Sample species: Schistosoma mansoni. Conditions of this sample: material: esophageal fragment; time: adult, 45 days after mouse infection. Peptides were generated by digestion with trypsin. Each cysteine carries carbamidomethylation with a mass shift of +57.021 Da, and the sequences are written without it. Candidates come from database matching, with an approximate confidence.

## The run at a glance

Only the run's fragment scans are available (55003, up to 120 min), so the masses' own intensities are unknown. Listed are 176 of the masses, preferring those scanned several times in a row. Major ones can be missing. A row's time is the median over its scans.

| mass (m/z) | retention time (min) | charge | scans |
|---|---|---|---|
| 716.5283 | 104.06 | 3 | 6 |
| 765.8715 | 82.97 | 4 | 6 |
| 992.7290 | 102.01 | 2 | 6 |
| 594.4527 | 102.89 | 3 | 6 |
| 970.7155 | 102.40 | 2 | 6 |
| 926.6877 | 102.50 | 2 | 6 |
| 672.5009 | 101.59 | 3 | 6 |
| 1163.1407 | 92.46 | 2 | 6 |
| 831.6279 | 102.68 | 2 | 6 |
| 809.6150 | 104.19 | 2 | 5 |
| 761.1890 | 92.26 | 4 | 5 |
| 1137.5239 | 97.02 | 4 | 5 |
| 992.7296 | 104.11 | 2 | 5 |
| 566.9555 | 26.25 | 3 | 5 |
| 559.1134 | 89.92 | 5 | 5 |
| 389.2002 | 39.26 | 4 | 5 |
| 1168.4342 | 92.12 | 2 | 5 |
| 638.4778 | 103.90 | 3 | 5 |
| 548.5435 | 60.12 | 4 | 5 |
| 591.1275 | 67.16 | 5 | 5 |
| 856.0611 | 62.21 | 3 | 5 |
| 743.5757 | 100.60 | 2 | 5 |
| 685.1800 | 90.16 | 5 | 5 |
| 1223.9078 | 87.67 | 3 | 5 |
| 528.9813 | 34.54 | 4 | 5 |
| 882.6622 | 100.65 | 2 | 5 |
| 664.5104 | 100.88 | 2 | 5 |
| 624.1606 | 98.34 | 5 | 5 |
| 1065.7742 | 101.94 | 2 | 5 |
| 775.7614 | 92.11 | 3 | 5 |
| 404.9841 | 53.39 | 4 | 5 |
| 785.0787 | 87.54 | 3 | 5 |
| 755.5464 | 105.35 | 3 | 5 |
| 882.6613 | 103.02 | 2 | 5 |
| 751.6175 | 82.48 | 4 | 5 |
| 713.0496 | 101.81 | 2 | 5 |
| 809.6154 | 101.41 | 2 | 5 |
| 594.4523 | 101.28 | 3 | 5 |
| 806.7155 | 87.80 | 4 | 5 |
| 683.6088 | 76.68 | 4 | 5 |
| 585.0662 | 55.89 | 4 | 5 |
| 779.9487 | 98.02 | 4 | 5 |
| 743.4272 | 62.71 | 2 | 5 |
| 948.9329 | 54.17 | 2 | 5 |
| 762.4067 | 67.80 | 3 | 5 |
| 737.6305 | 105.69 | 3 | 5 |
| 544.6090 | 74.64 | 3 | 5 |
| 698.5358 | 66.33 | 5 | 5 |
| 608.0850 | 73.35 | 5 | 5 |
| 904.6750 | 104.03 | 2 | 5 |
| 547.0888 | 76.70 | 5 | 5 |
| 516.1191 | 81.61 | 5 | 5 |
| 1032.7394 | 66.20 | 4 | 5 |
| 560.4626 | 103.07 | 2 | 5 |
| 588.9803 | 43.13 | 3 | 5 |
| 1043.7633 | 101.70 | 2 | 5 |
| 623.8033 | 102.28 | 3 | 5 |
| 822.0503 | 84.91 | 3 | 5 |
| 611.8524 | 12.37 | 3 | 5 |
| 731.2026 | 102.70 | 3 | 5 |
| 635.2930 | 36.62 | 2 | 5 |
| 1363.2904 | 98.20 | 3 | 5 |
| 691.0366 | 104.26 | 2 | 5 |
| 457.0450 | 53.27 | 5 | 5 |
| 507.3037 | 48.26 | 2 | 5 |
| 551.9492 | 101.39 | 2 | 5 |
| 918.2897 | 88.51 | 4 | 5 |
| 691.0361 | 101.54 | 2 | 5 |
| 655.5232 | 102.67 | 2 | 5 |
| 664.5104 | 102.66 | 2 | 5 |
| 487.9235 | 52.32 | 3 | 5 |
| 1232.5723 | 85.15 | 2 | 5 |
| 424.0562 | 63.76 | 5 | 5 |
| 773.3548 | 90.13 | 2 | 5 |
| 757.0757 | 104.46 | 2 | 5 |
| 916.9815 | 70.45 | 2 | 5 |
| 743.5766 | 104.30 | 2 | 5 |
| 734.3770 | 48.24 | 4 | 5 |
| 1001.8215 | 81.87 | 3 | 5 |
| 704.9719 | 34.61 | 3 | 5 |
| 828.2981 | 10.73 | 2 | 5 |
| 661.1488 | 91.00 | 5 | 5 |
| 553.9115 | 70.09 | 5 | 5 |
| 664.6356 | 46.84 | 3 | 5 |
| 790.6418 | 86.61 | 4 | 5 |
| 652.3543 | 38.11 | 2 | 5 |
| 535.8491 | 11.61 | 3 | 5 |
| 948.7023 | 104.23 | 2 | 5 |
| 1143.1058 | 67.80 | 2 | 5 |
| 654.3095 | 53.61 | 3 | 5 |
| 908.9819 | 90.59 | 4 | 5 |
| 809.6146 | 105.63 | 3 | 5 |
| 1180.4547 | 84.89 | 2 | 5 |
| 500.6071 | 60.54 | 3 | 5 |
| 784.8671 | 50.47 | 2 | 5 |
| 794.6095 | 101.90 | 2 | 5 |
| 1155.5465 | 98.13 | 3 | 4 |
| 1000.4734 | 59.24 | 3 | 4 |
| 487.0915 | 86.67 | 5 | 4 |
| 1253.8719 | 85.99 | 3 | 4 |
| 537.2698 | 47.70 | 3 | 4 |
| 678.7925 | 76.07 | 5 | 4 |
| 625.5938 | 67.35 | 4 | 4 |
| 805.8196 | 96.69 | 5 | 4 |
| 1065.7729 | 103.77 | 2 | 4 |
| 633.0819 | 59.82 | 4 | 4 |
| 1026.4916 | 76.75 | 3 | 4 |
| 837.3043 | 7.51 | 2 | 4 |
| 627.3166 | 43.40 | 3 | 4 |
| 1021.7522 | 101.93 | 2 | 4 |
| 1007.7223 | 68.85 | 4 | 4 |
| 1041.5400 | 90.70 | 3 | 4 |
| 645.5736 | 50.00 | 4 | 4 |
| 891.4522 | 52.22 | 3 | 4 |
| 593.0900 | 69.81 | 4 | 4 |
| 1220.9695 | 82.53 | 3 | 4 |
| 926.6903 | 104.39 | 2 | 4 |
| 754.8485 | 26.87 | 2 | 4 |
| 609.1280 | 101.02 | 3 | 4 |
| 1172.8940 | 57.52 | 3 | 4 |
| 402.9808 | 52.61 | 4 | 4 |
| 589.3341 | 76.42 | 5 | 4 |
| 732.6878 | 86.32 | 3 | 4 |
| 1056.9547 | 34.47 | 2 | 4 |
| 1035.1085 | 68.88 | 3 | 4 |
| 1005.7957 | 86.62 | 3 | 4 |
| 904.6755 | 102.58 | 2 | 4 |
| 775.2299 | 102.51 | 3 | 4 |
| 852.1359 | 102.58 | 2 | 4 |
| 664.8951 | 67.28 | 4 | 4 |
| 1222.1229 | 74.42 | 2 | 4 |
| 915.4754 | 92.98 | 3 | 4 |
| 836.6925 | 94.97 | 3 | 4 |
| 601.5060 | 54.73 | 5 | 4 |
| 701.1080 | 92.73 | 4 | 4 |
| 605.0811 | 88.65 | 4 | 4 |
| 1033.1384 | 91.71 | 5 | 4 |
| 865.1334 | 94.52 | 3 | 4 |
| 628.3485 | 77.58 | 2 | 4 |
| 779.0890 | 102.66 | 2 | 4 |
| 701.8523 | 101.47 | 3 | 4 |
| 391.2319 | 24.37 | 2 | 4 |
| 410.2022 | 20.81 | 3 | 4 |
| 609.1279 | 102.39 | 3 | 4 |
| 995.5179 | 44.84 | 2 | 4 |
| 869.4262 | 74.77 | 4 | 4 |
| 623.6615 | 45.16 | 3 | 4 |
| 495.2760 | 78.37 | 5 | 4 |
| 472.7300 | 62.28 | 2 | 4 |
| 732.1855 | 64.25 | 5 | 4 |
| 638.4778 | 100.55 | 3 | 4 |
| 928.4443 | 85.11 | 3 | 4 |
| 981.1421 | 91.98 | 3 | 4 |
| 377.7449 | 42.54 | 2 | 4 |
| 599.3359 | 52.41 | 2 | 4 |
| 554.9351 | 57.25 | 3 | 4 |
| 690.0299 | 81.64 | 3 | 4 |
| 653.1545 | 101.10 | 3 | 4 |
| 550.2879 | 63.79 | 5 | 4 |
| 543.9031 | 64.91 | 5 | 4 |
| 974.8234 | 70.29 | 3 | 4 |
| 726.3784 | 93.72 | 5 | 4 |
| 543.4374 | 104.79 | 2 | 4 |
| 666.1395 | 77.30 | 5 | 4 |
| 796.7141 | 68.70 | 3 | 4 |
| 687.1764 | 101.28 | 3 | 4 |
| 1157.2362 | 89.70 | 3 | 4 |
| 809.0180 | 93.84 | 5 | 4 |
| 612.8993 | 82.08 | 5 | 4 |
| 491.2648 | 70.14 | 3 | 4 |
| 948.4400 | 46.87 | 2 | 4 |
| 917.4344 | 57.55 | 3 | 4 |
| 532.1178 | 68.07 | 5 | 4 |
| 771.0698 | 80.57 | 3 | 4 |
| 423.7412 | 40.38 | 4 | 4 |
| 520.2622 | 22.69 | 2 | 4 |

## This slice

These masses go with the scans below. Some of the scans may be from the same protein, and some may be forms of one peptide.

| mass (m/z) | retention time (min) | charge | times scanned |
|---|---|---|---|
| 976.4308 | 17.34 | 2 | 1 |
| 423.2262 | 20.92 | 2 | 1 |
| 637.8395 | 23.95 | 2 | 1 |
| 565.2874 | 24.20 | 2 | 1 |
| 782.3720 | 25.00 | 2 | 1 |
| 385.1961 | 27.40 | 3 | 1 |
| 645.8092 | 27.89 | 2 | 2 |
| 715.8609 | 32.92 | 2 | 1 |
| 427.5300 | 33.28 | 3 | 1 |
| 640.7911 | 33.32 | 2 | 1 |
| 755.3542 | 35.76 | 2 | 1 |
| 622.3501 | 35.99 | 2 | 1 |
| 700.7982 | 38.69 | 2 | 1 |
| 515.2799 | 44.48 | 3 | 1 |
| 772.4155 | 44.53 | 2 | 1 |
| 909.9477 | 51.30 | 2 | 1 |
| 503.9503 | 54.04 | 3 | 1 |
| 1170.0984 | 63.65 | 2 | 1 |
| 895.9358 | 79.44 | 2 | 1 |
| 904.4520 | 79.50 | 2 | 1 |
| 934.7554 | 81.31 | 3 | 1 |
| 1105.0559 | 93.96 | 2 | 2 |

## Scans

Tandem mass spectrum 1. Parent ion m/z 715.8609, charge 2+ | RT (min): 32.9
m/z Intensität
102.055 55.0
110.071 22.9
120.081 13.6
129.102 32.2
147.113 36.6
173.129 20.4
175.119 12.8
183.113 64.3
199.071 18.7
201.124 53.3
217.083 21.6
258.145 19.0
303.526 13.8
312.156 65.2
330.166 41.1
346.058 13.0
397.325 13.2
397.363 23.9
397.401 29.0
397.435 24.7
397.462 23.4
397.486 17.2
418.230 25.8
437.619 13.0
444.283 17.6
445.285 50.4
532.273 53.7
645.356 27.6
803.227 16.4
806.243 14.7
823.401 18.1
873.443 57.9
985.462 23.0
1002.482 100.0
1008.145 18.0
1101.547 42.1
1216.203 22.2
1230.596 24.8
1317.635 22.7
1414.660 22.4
Sequence: LSEVENNLNAAEK, 99%
From: Centromere protein F (A0A3Q0KEB6)
Matched peaks:
  147.113 y1 +K
  418.230 y4 +AAE
  532.273 y5 +N
  645.356 y6 +L
  873.443 y8 +NN
  1002.482 y9 +E
  1101.547 y10 +V
  1230.596 y11 +E
  1317.635 y12 +S
  201.124 b2 +LS
  330.166 b3 +E
  129.102 y1-H2O
  258.145 y2-H2O
  985.462 y9-NH3
  183.113 b2-H2O
  312.156 b3-H2O
  173.129 a2
  199.071 internal-SE-H2O
  217.083 internal-SE
  102.055 imm. E

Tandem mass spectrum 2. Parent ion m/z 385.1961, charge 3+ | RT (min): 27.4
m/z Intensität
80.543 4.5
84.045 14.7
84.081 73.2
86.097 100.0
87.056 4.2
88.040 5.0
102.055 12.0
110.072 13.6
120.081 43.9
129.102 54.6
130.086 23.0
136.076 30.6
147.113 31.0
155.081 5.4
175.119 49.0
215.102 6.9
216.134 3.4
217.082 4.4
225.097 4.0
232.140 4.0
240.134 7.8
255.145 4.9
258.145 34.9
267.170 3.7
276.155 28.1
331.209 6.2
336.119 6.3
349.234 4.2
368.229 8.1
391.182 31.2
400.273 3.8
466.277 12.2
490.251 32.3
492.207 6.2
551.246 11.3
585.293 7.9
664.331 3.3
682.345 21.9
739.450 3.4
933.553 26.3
Sequence: SKYDGLVDEK, 99%
From: PDZ_6 domain-containing protein (A0A5K4F0P7)
Matched peaks:
  147.113 y1 +K
  276.155 y2 +E
  391.182 y3 +D
  490.251 y4 +V
  216.134 b2 +SK
  551.246 b5 +YDG
  664.331 b6 +L
  129.102 y1-H2O
  130.086 y1-NH3
  258.145 y2-H2O
  215.102 internal-VD
  336.119 internal-YDG
  84.045 imm. E-H2O
  84.081 imm. K-NH3
  86.097 imm. L/I
  88.040 imm. D
  102.055 imm. E
  136.076 imm. Y

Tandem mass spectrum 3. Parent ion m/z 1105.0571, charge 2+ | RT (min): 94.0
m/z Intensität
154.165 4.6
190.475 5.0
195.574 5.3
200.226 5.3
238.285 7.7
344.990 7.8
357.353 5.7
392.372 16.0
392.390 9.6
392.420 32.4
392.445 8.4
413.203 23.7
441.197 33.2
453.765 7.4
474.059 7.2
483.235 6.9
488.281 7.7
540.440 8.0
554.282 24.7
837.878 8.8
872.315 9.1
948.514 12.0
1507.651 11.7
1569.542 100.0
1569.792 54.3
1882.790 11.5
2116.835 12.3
Sequence: (-17.03)-QSEIISSLEYQFAELNVQK, 60%
From: Centromere protein F (A0A3Q0KEB6), if the peptide is right
Matched peaks:
  488.281 y4
  948.514 y8
  441.197 b4
  554.282 b5 +I
  413.203 a4

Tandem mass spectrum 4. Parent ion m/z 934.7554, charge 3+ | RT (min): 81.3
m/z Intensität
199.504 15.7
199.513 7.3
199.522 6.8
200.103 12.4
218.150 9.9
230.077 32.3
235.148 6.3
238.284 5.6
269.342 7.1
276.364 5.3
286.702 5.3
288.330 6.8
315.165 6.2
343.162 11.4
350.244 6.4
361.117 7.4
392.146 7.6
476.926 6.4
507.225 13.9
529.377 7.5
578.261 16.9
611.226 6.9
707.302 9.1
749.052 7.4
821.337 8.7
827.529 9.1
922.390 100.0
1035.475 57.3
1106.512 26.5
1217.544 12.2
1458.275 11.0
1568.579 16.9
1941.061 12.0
Sequence: unassigned
A peptide near this m/z would explain some peaks: DGGLESMELQGTMFAQAITNEACEAK, charge 3, m/z 934.42; its peaks: y2 218.150, b3 230.077, b4 343.162, y4 507.225, y5 578.261, y6 707.302, y8 922.390, y9 1035.475, y10 1106.512

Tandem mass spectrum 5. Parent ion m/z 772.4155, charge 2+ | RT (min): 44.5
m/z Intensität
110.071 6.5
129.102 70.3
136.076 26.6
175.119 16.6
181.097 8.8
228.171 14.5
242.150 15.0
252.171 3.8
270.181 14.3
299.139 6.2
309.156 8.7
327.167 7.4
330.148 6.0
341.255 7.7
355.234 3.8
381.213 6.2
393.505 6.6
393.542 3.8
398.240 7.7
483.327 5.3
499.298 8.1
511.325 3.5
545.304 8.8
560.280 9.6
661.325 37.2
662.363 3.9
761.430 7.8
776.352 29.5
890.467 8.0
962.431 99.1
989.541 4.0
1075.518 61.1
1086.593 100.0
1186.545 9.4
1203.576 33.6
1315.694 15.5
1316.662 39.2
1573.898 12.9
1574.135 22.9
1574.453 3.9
Sequence: VKIQIWDTAGQER, 50%; else VKLQIWDTAGQER, 50%
The sequence fits with Ile and with Leu.
From: Ras-related protein Rab-14 (C4PY91)
Matched peaks under the best match:
  175.119 y1 +R
  560.280 y5
  661.325 y6 +T
  776.352 y7 +D
  962.431 y8 +W
  1075.518 y9 +I
  1203.576 y10 +Q
  1316.662 y11 +I
  228.171 b2 +VK
  341.255 b3 +I
  1186.545 y10-NH3
  242.150 internal-IQ
  355.234 internal-IQI
  483.327 internal-KIQI

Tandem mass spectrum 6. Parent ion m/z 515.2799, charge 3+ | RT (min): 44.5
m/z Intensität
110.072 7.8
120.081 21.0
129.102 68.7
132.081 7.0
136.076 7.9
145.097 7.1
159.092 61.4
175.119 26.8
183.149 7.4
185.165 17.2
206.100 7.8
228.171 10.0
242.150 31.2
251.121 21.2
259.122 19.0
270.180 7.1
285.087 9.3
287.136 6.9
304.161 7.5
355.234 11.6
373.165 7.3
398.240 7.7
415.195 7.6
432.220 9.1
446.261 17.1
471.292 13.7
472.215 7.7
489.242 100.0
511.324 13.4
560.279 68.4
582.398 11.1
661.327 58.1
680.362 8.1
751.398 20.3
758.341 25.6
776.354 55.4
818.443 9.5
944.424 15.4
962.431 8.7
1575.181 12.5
Sequence: VKIQIWDTAGQER, 50%; else VKLQIWDTAGQER, 50%
The sequence fits with Ile and with Leu.
From: Ras-related protein Rab-14 (C4PY91)
Matched peaks under the best match:
  175.119 y1 +R
  304.161 y2 +E
  432.220 y3 +Q
  489.242 y4 +G
  560.279 y5 +A
  661.327 y6 +T
  776.354 y7 +D
  962.431 y8 +W
  228.171 b2 +VK
  582.398 b5 +IQI
  287.136 y2-NH3
  415.195 y3-NH3
  472.215 y4-NH3
  758.341 y7-H2O
  944.424 y8-H2O
  242.150 internal-IQ
  355.234 internal-IQI
  159.092 imm. W

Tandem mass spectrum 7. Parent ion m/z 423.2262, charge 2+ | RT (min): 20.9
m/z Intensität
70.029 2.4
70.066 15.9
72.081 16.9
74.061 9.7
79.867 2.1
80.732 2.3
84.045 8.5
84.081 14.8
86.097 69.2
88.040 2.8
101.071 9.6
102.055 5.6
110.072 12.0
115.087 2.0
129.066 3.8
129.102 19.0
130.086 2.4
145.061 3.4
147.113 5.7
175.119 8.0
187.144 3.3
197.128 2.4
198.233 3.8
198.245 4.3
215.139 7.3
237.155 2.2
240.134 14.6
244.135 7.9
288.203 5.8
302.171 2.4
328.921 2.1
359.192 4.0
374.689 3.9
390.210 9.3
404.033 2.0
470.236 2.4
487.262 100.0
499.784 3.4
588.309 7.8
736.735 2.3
Sequence: GSLTPGTGR, 80%
From: Ras-related protein Rab-14 (C4PY91), if the peptide is right
Matched peaks:
  175.119 y1 +R
  390.210 y4 +GTG
  487.262 y5 +P
  244.135 y5++
  588.309 y6 +T
  145.061 b2 +GS
  359.192 b4 +LT
  470.236 y5-NH3
  240.134 b3-H2O
  187.144 internal-LT-CO
  197.128 internal-LT-H2O
  215.139 internal-LT
  302.171 internal-SLT
  70.066 imm. P
  74.061 imm. T
  86.097 imm. L/I

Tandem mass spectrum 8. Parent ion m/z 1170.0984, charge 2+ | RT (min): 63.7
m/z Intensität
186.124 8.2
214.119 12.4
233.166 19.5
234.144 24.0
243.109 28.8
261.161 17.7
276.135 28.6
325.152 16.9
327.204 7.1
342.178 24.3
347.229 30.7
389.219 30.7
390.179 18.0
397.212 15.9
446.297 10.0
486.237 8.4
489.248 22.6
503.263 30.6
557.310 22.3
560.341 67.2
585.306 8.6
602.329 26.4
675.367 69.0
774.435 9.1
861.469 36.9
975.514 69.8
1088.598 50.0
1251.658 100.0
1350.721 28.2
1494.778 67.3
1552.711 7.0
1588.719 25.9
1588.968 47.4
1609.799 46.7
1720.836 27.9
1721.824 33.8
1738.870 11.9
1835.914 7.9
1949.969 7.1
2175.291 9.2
Sequence: IFQNVQDGSVYLNSVDGGVLSK, 99%
From: Ras-related protein Rab-14 (C4PY91)
Matched peaks:
  234.144 y2 +SK
  347.229 y3 +L
  446.297 y4 +V
  560.341 y6 +GG
  675.367 y7 +D
  774.435 y8 +V
  861.469 y9 +S
  975.514 y10 +N
  1088.598 y11 +L
  1251.658 y12 +Y
  1350.721 y13 +V
  1494.778 y15 +GS
  1609.799 y16 +D
  261.161 b2 +IF
  389.219 b3 +Q
  503.263 b4 +N
  602.329 b5 +V
  1720.836 y17-NH3
  486.237 b4-NH3
  585.306 b5-NH3
  233.166 a2
  186.124 internal-NV-CO
  214.119 internal-NV
  243.109 internal-QN
  276.135 internal-FQ
  327.204 internal-GGVL
  342.178 internal-QNV
  390.179 internal-FQN
  489.248 internal-FQNV

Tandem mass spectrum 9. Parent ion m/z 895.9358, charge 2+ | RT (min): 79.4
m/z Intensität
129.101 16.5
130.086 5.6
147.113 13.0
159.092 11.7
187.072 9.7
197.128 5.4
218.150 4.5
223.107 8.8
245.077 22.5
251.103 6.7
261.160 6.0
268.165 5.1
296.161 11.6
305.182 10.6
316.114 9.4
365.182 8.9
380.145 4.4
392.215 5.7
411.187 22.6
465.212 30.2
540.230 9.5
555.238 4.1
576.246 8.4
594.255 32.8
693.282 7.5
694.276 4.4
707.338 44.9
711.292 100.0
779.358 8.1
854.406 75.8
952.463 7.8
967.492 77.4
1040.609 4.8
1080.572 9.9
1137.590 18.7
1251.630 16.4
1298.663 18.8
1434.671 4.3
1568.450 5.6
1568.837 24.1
Sequence: (-17.03)-QLADENGLLFLECSAK, 99%
From: Ras-related protein Rab-14 (C4PY91)
Matched peaks:
  147.113 y1 +K
  218.150 y2 +A
  305.182 y3 +S
  465.212 y4 +C
  594.255 y5 +E
  707.338 y6 +L
  854.406 y7 +F
  967.492 y8 +L
  1080.572 y9 +L
  1137.590 y10 +G
  1251.630 y11 +N
  296.161 b3 +(-17.03)-QLA
  411.187 b4 +D
  540.230 b5 +E
  711.292 b7 +NG
  129.101 y1-H2O
  130.086 y1-NH3
  576.246 y5-H2O
  693.282 b7-H2O
  197.128 a2
  268.165 a3
  187.072 internal-AD
  245.077 internal-DE
  261.160 internal-LF
  316.114 internal-ADE

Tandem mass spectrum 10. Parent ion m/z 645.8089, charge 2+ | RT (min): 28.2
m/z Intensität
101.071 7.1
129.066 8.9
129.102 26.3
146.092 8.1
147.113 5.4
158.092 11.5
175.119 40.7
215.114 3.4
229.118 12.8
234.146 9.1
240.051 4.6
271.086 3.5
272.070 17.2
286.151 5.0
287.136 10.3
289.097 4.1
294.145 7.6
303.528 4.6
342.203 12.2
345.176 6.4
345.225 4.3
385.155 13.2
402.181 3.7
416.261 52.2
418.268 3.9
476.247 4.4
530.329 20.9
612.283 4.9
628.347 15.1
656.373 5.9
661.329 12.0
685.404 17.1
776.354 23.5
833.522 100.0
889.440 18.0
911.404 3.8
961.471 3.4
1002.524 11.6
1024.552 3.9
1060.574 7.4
Sequence: QCLLDNANQSK, 99%
From: Centromere protein F (A0A3Q0KEB6)
Matched peaks:
  147.113 y1 +K
  234.146 y2 +S
  476.247 y4 +NQ
  661.329 y6 +NA
  776.354 y7 +D
  889.440 y8 +L
  1002.524 y9 +L
  289.097 b2 +QC
  402.181 b3 +L
  129.102 y1-H2O
  345.176 y3-NH3
  271.086 b2-H2O
  272.070 b2-NH3
  385.155 b3-NH3
  612.283 b5-H2O
  911.404 b8-H2O
  101.071 a1
  342.203 internal-LLD

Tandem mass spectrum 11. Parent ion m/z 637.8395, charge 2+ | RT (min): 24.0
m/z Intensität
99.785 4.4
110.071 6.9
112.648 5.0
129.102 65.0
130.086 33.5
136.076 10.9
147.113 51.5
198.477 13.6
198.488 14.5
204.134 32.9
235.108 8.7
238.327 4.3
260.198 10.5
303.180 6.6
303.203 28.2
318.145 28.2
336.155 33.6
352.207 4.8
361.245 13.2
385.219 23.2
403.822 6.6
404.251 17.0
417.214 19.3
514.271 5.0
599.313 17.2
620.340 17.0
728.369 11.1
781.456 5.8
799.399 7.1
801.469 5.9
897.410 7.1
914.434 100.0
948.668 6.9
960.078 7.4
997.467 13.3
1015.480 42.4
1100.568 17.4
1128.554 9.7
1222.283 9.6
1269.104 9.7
Sequence: RLDQTNADTLK, 99%
From: Centromere protein F (A0A3Q0KEB6)
Matched peaks:
  147.113 y1 +K
  260.198 y2 +L
  361.245 y3 +T
  385.219 b3 +RLD
  728.369 b6 +QTN
  799.399 b7 +A
  914.434 b8 +D
  1015.480 b9 +T
  1128.554 b10 +L
  129.102 y1-H2O
  130.086 y1-NH3
  1100.568 y10-H2O
  897.410 b8-NH3
  997.467 b9-H2O

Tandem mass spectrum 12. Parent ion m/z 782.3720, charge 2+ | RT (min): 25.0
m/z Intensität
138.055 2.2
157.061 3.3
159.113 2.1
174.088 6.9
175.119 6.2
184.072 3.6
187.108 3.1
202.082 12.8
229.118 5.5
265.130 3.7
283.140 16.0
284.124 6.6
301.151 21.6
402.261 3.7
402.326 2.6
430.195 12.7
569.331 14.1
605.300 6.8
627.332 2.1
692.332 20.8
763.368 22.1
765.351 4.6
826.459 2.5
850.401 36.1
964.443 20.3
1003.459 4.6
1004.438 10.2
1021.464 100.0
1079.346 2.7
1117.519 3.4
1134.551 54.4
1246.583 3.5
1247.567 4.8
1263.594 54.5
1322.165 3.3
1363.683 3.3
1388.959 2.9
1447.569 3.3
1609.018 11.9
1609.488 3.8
Sequence: NSVELGNSASTNGGTR, 99%
From: Ras-related protein Rab-14 (C4PY91)
Matched peaks:
  175.119 y1 +R
  605.300 y6
  692.332 y7 +S
  763.368 y8 +A
  850.401 y9 +S
  964.443 y10 +N
  1021.464 y11 +G
  1134.551 y12 +L
  1263.594 y13 +E
  202.082 b2 +NS
  301.151 b3 +V
  430.195 b4 +E
  1003.459 y11-H2O
  1004.438 y11-NH3
  1117.519 y12-NH3
  184.072 b2-H2O
  283.140 b3-H2O
  284.124 b3-NH3
  174.088 a2
  159.113 internal-SV-CO
  187.108 internal-SV
  229.118 internal-VE

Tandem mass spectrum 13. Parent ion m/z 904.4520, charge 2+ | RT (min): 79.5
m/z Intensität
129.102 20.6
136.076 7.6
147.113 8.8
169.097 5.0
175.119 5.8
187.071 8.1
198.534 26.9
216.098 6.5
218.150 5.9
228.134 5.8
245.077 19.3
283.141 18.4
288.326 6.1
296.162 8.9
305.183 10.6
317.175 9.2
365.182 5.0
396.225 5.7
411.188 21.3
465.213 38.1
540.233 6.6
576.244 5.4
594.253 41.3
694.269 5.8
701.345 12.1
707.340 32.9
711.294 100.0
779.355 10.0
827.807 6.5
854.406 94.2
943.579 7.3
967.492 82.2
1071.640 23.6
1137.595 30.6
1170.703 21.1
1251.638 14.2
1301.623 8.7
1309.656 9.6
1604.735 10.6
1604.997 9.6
Relative to scan 9, the neutral mass is about 17.03 Da heavier. The peaks in common include that scan's y3, y4, y5, y6, y7, y8, y10 and y11.
Sequence: QLADENGLLFLECSAK, 99%
From: Ras-related protein Rab-14 (C4PY91)
Matched peaks:
  147.113 y1 +K
  218.150 y2 +A
  305.183 y3 +S
  465.213 y4 +C
  594.253 y5 +E
  707.340 y6 +L
  854.406 y7 +F
  967.492 y8 +L
  1137.595 y10 +GL
  1251.638 y11 +N
  129.102 y1-H2O
  576.244 y5-H2O
  296.162 b3-NH3
  411.188 b4-NH3
  540.233 b5-NH3
  711.294 b7-NH3
  187.071 internal-AD
  245.077 internal-DE

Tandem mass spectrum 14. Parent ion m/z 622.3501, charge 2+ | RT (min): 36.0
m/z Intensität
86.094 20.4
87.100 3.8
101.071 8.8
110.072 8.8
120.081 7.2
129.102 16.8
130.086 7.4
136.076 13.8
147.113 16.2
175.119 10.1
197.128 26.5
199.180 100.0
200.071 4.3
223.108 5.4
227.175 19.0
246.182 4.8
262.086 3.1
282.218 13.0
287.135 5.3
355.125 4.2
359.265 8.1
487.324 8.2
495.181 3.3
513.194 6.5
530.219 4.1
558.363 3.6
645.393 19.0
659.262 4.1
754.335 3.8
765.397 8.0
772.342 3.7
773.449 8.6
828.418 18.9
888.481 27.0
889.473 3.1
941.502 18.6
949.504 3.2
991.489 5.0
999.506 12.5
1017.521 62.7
Sequence: LIEDQSAQIVK, 99%
From: PDZ_6 domain-containing protein (A0A5K4F0P7)
Matched peaks:
  147.113 y1 +K
  246.182 y2 +V
  359.265 y3 +I
  487.324 y4 +Q
  558.363 y5 +A
  645.393 y6 +S
  773.449 y7 +Q
  888.481 y8 +D
  1017.521 y9 +E
  227.175 b2 +LI
  129.102 y1-H2O
  130.086 y1-NH3
  999.506 y9-H2O
  199.180 a2
  287.135 internal-QSA
  86.094 imm. L/I
  101.071 imm. Q

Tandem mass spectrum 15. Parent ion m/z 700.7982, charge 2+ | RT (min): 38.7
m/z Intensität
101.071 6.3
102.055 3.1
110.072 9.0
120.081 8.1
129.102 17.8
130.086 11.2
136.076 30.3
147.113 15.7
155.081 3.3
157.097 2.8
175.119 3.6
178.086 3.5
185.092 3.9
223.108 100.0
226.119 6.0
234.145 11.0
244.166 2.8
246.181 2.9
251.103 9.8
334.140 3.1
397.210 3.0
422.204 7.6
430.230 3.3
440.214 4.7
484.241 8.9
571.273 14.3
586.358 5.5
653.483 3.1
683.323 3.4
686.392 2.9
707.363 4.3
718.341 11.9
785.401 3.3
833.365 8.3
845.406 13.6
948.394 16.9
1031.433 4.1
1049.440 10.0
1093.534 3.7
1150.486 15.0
Sequence: SYTTDDFSSYSK, 99%
From: BAT2_N domain-containing protein (A0A5K4FG55)
Matched peaks:
  147.113 y1 +K
  234.145 y2 +S
  397.210 y3 +Y
  484.241 y4 +S
  571.273 y5 +S
  718.341 y6 +F
  833.365 y7 +D
  948.394 y8 +D
  1049.440 y9 +T
  1150.486 y10 +T
  251.103 b2 +SY
  129.102 y1-H2O
  130.086 y1-NH3
  1031.433 y9-H2O
  334.140 b3-H2O
  223.108 a2
  120.081 imm. F
  136.076 imm. Y

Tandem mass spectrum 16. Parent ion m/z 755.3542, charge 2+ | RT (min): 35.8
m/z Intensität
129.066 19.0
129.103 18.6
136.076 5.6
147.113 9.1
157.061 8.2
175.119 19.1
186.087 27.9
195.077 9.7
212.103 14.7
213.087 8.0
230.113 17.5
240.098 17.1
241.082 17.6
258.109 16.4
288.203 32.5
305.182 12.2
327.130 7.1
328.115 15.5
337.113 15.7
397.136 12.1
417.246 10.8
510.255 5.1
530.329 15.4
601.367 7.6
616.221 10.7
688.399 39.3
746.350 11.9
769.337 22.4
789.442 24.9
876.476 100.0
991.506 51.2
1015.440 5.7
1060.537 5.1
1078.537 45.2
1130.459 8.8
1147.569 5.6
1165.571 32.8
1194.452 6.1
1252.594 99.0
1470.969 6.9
Sequence: QESSSDSTSALELR, 99%
From: Centromere protein F (A0A3Q0KEB6)
Matched peaks:
  175.119 y1 +R
  288.203 y2 +L
  417.246 y3 +E
  530.329 y4 +L
  601.367 y5 +A
  688.399 y6 +S
  789.442 y7 +T
  876.476 y8 +S
  991.506 y9 +D
  1078.537 y10 +S
  1165.571 y11 +S
  1252.594 y12 +S
  258.109 b2 +QE
  1147.569 y11-H2O
  240.098 b2-H2O
  241.082 b2-NH3
  327.130 b3-H2O
  328.115 b3-NH3
  616.221 b6-H2O
  230.113 a2
  746.350 parent-H2O++

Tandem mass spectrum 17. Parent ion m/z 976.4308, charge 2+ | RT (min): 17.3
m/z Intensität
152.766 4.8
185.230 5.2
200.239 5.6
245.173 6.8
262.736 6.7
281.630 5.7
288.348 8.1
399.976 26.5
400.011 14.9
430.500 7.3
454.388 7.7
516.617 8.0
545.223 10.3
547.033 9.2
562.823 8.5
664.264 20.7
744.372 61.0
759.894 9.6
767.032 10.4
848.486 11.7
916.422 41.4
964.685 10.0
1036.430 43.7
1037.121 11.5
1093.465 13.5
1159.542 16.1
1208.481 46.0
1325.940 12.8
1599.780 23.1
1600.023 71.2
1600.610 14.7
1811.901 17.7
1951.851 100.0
Sequence: DRYNDEKDGDGGAAAGGAGR, 90%
From: BAT2_N domain-containing protein (A0A5K4FG55)
Matched peaks:
  744.372 y10
  916.422 y12 +GD
  1159.542 y14 +KD
  664.264 b5
  1036.430 b8 +EKD
  1208.481 b10 +GD
  1951.851 parent

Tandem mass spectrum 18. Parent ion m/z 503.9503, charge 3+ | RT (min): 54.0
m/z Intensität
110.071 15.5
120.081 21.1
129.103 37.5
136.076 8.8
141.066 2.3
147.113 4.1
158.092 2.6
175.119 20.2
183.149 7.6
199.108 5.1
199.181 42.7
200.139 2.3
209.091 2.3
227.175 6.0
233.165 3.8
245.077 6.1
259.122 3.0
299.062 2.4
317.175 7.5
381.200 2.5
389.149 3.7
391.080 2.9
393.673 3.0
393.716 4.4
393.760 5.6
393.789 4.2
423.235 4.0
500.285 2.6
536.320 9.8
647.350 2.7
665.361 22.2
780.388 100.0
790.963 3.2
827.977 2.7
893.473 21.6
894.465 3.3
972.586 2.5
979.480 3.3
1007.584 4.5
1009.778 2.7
Sequence: none found

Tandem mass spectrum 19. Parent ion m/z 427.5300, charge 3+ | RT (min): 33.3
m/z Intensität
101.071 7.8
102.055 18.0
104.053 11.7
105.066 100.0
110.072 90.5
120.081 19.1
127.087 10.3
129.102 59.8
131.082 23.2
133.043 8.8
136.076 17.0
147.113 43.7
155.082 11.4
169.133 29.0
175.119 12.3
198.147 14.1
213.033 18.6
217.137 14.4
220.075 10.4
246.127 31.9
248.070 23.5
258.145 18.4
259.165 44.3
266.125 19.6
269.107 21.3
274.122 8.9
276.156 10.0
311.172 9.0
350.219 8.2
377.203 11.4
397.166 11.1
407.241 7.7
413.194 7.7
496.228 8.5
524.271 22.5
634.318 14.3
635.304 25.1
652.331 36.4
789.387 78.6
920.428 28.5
Sequence: SCLMHQFTEK, 99%
From: Ras-related protein Rab-14 (C4PY91)
Matched peaks:
  147.113 y1 +K
  276.156 y2 +E
  377.203 y3 +T
  524.271 y4 +F
  652.331 y5 +Q
  789.387 y6 +H
  920.428 y7 +M
  248.070 b2 +SC
  129.102 y1-H2O
  258.145 y2-H2O
  634.318 y5-H2O
  635.304 y5-NH3
  220.075 a2
  246.127 internal-CL-CO
  266.125 internal-HQ
  269.107 internal-MH
  274.122 internal-CL
  397.166 internal-MHQ
  413.194 internal-HQF
  101.071 imm. Q
  102.055 imm. E
  104.053 imm. M
  110.072 imm. H
  120.081 imm. F
  133.043 imm. C(cam)

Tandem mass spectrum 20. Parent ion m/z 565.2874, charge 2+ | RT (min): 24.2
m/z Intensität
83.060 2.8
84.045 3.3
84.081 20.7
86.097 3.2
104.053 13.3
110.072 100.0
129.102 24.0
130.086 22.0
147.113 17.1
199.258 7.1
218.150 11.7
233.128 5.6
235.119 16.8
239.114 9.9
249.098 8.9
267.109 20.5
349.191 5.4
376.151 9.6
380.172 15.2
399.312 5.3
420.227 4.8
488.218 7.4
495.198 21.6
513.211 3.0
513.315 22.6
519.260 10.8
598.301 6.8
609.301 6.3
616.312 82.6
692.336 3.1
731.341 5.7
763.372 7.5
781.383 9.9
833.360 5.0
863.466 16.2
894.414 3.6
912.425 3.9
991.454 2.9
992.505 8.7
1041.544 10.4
Sequence: HETQLTAMAK, 99%
From: Centromere protein F (A0A3Q0KEB6)
Matched peaks:
  147.113 y1 +K
  218.150 y2 +A
  349.191 y3 +M
  420.227 y4 +A
  863.466 y8
  992.505 y9 +E
  267.109 b2 +HE
  609.301 b5 +TQL
  781.383 b7 +TA
  912.425 b8 +M
  129.102 y1-H2O
  130.086 y1-NH3
  249.098 b2-H2O
  692.336 b6-H2O
  763.372 b7-H2O
  894.414 b8-H2O
  239.114 a2
  84.045 imm. E-H2O
  84.081 imm. K-NH3
  86.097 imm. L/I
  104.053 imm. M
  110.072 imm. H

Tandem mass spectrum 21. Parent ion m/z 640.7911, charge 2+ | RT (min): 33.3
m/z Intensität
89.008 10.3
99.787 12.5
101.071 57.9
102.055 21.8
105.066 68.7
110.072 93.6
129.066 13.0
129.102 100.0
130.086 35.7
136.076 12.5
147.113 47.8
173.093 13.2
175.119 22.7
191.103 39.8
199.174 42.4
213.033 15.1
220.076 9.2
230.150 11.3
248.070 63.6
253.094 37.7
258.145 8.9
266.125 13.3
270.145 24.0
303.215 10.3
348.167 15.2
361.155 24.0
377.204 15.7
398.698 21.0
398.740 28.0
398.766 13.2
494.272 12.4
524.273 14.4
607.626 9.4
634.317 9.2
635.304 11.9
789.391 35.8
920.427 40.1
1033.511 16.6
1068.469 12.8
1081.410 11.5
Same neutral mass as scan 19, in a different charge state and at about the same time. Recurring here: scan 19's b2, y1, y3, y4, y6 and y7.
Sequence: SCLMHQFTEK, 99%
From: Ras-related protein Rab-14 (C4PY91)
Matched peaks:
  147.113 y1 +K
  377.204 y3 +TE
  524.273 y4 +F
  789.391 y6 +HQ
  920.427 y7 +M
  1033.511 y8 +L
  248.070 b2 +SC
  361.155 b3 +L
  129.102 y1-H2O
  130.086 y1-NH3
  258.145 y2-H2O
  634.317 y5-H2O
  635.304 y5-NH3
  220.076 a2
  101.071 imm. Q
  102.055 imm. E
  110.072 imm. H

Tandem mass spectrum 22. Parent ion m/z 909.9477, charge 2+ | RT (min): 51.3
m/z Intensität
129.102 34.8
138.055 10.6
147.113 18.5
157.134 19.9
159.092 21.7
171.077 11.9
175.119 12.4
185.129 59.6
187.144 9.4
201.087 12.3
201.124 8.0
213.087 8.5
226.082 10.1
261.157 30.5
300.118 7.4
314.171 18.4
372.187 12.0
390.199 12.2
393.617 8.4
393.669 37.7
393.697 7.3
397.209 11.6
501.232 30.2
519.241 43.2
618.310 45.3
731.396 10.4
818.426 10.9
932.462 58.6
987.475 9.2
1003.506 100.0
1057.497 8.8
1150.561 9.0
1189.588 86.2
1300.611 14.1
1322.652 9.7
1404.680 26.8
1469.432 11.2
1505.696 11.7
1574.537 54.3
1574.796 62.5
Sequence: LAETSQWANSLVEENK, 99%
From: Centromere protein F (A0A3Q0KEB6)
Matched peaks:
  147.113 y1 +K
  261.157 y2 +N
  390.199 y3 +E
  519.241 y4 +E
  618.310 y5 +V
  731.396 y6 +L
  818.426 y7 +S
  932.462 y8 +N
  1003.506 y9 +A
  1189.588 y10 +W
  1404.680 y12 +SQ
  185.129 b2 +LA
  314.171 b3 +E
  129.102 y1-H2O
  372.187 y3-H2O
  501.232 y4-H2O
  1300.611 y11-NH3
  397.209 b4-H2O
  157.134 a2
  201.087 internal-AE
  201.124 internal-SL
  159.092 imm. W

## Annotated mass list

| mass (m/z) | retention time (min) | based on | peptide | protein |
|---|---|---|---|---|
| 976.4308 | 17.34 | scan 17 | DRYNDEKDGDGGAAAGGAGR | BAT2_N domain-containing protein (A0A5K4FG55) |
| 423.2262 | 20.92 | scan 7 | GSLTPGTGR (uncertain) | Ras-related protein Rab-14 (C4PY91), if the peptide is right |
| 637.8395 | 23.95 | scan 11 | RLDQTNADTLK | Centromere protein F (A0A3Q0KEB6) |
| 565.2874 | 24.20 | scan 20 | HETQLTAMAK | Centromere protein F (A0A3Q0KEB6) |
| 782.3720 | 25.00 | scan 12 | NSVELGNSASTNGGTR | Ras-related protein Rab-14 (C4PY91) |
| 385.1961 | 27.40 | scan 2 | SKYDGLVDEK | PDZ_6 domain-containing protein (A0A5K4F0P7) |
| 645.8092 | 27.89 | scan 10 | QCLLDNANQSK | Centromere protein F (A0A3Q0KEB6) |
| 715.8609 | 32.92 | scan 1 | LSEVENNLNAAEK | Centromere protein F (A0A3Q0KEB6) |
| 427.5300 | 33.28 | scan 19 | SCLMHQFTEK | Ras-related protein Rab-14 (C4PY91) |
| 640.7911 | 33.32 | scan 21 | SCLMHQFTEK | Ras-related protein Rab-14 (C4PY91) |
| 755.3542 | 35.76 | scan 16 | QESSSDSTSALELR | Centromere protein F (A0A3Q0KEB6) |
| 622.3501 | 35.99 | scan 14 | LIEDQSAQIVK | PDZ_6 domain-containing protein (A0A5K4F0P7) |
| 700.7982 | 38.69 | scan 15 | SYTTDDFSSYSK | BAT2_N domain-containing protein (A0A5K4FG55) |
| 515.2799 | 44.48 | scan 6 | VKIQIWDTAGQER (I or L uncertain) | Ras-related protein Rab-14 (C4PY91) |
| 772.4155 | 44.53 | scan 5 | VKIQIWDTAGQER (I or L uncertain) | Ras-related protein Rab-14 (C4PY91) |
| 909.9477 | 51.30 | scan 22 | LAETSQWANSLVEENK | Centromere protein F (A0A3Q0KEB6) |
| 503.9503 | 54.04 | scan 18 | unassigned | - |
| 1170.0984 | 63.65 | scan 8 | IFQNVQDGSVYLNSVDGGVLSK | Ras-related protein Rab-14 (C4PY91) |
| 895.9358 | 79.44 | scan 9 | (-17.03)-QLADENGLLFLECSAK | Ras-related protein Rab-14 (C4PY91) |
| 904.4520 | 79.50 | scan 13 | QLADENGLLFLECSAK | Ras-related protein Rab-14 (C4PY91) |
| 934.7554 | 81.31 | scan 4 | unassigned | - |
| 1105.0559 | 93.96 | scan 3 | (-17.03)-QSEIISSLEYQFAELNVQK (uncertain) | Centromere protein F (A0A3Q0KEB6), if the peptide is right |

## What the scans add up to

- Scans 1, 10, 11, 16, 20 and 22: 6 peptides of Centromere protein F (A0A3Q0KEB6). These scans cover residues 248-261, 278-293, 347-357, 376-385, 540-550 and 649-661 of its 784 residues. Scan 3 may belong here too.
- Scans 2 and 14: 2 peptides of PDZ_6 domain-containing protein (A0A5K4F0P7). These scans cover residues 28-37 and 132-142 of its 232 residues.
- Scans 5, 6, 8, 9, 12, 13, 19 and 21: 5 peptides of Ras-related protein Rab-14 (C4PY91). These scans cover residues 26-35, 61-73, 142-157, 173-194 and 204-219 of its 225 residues. Scan 7 may belong here too.
- Scans 15 and 17: 2 peptides of BAT2_N domain-containing protein (A0A5K4FG55). These scans cover residues 1024-1035 and 1305-1324 of its 2463 residues.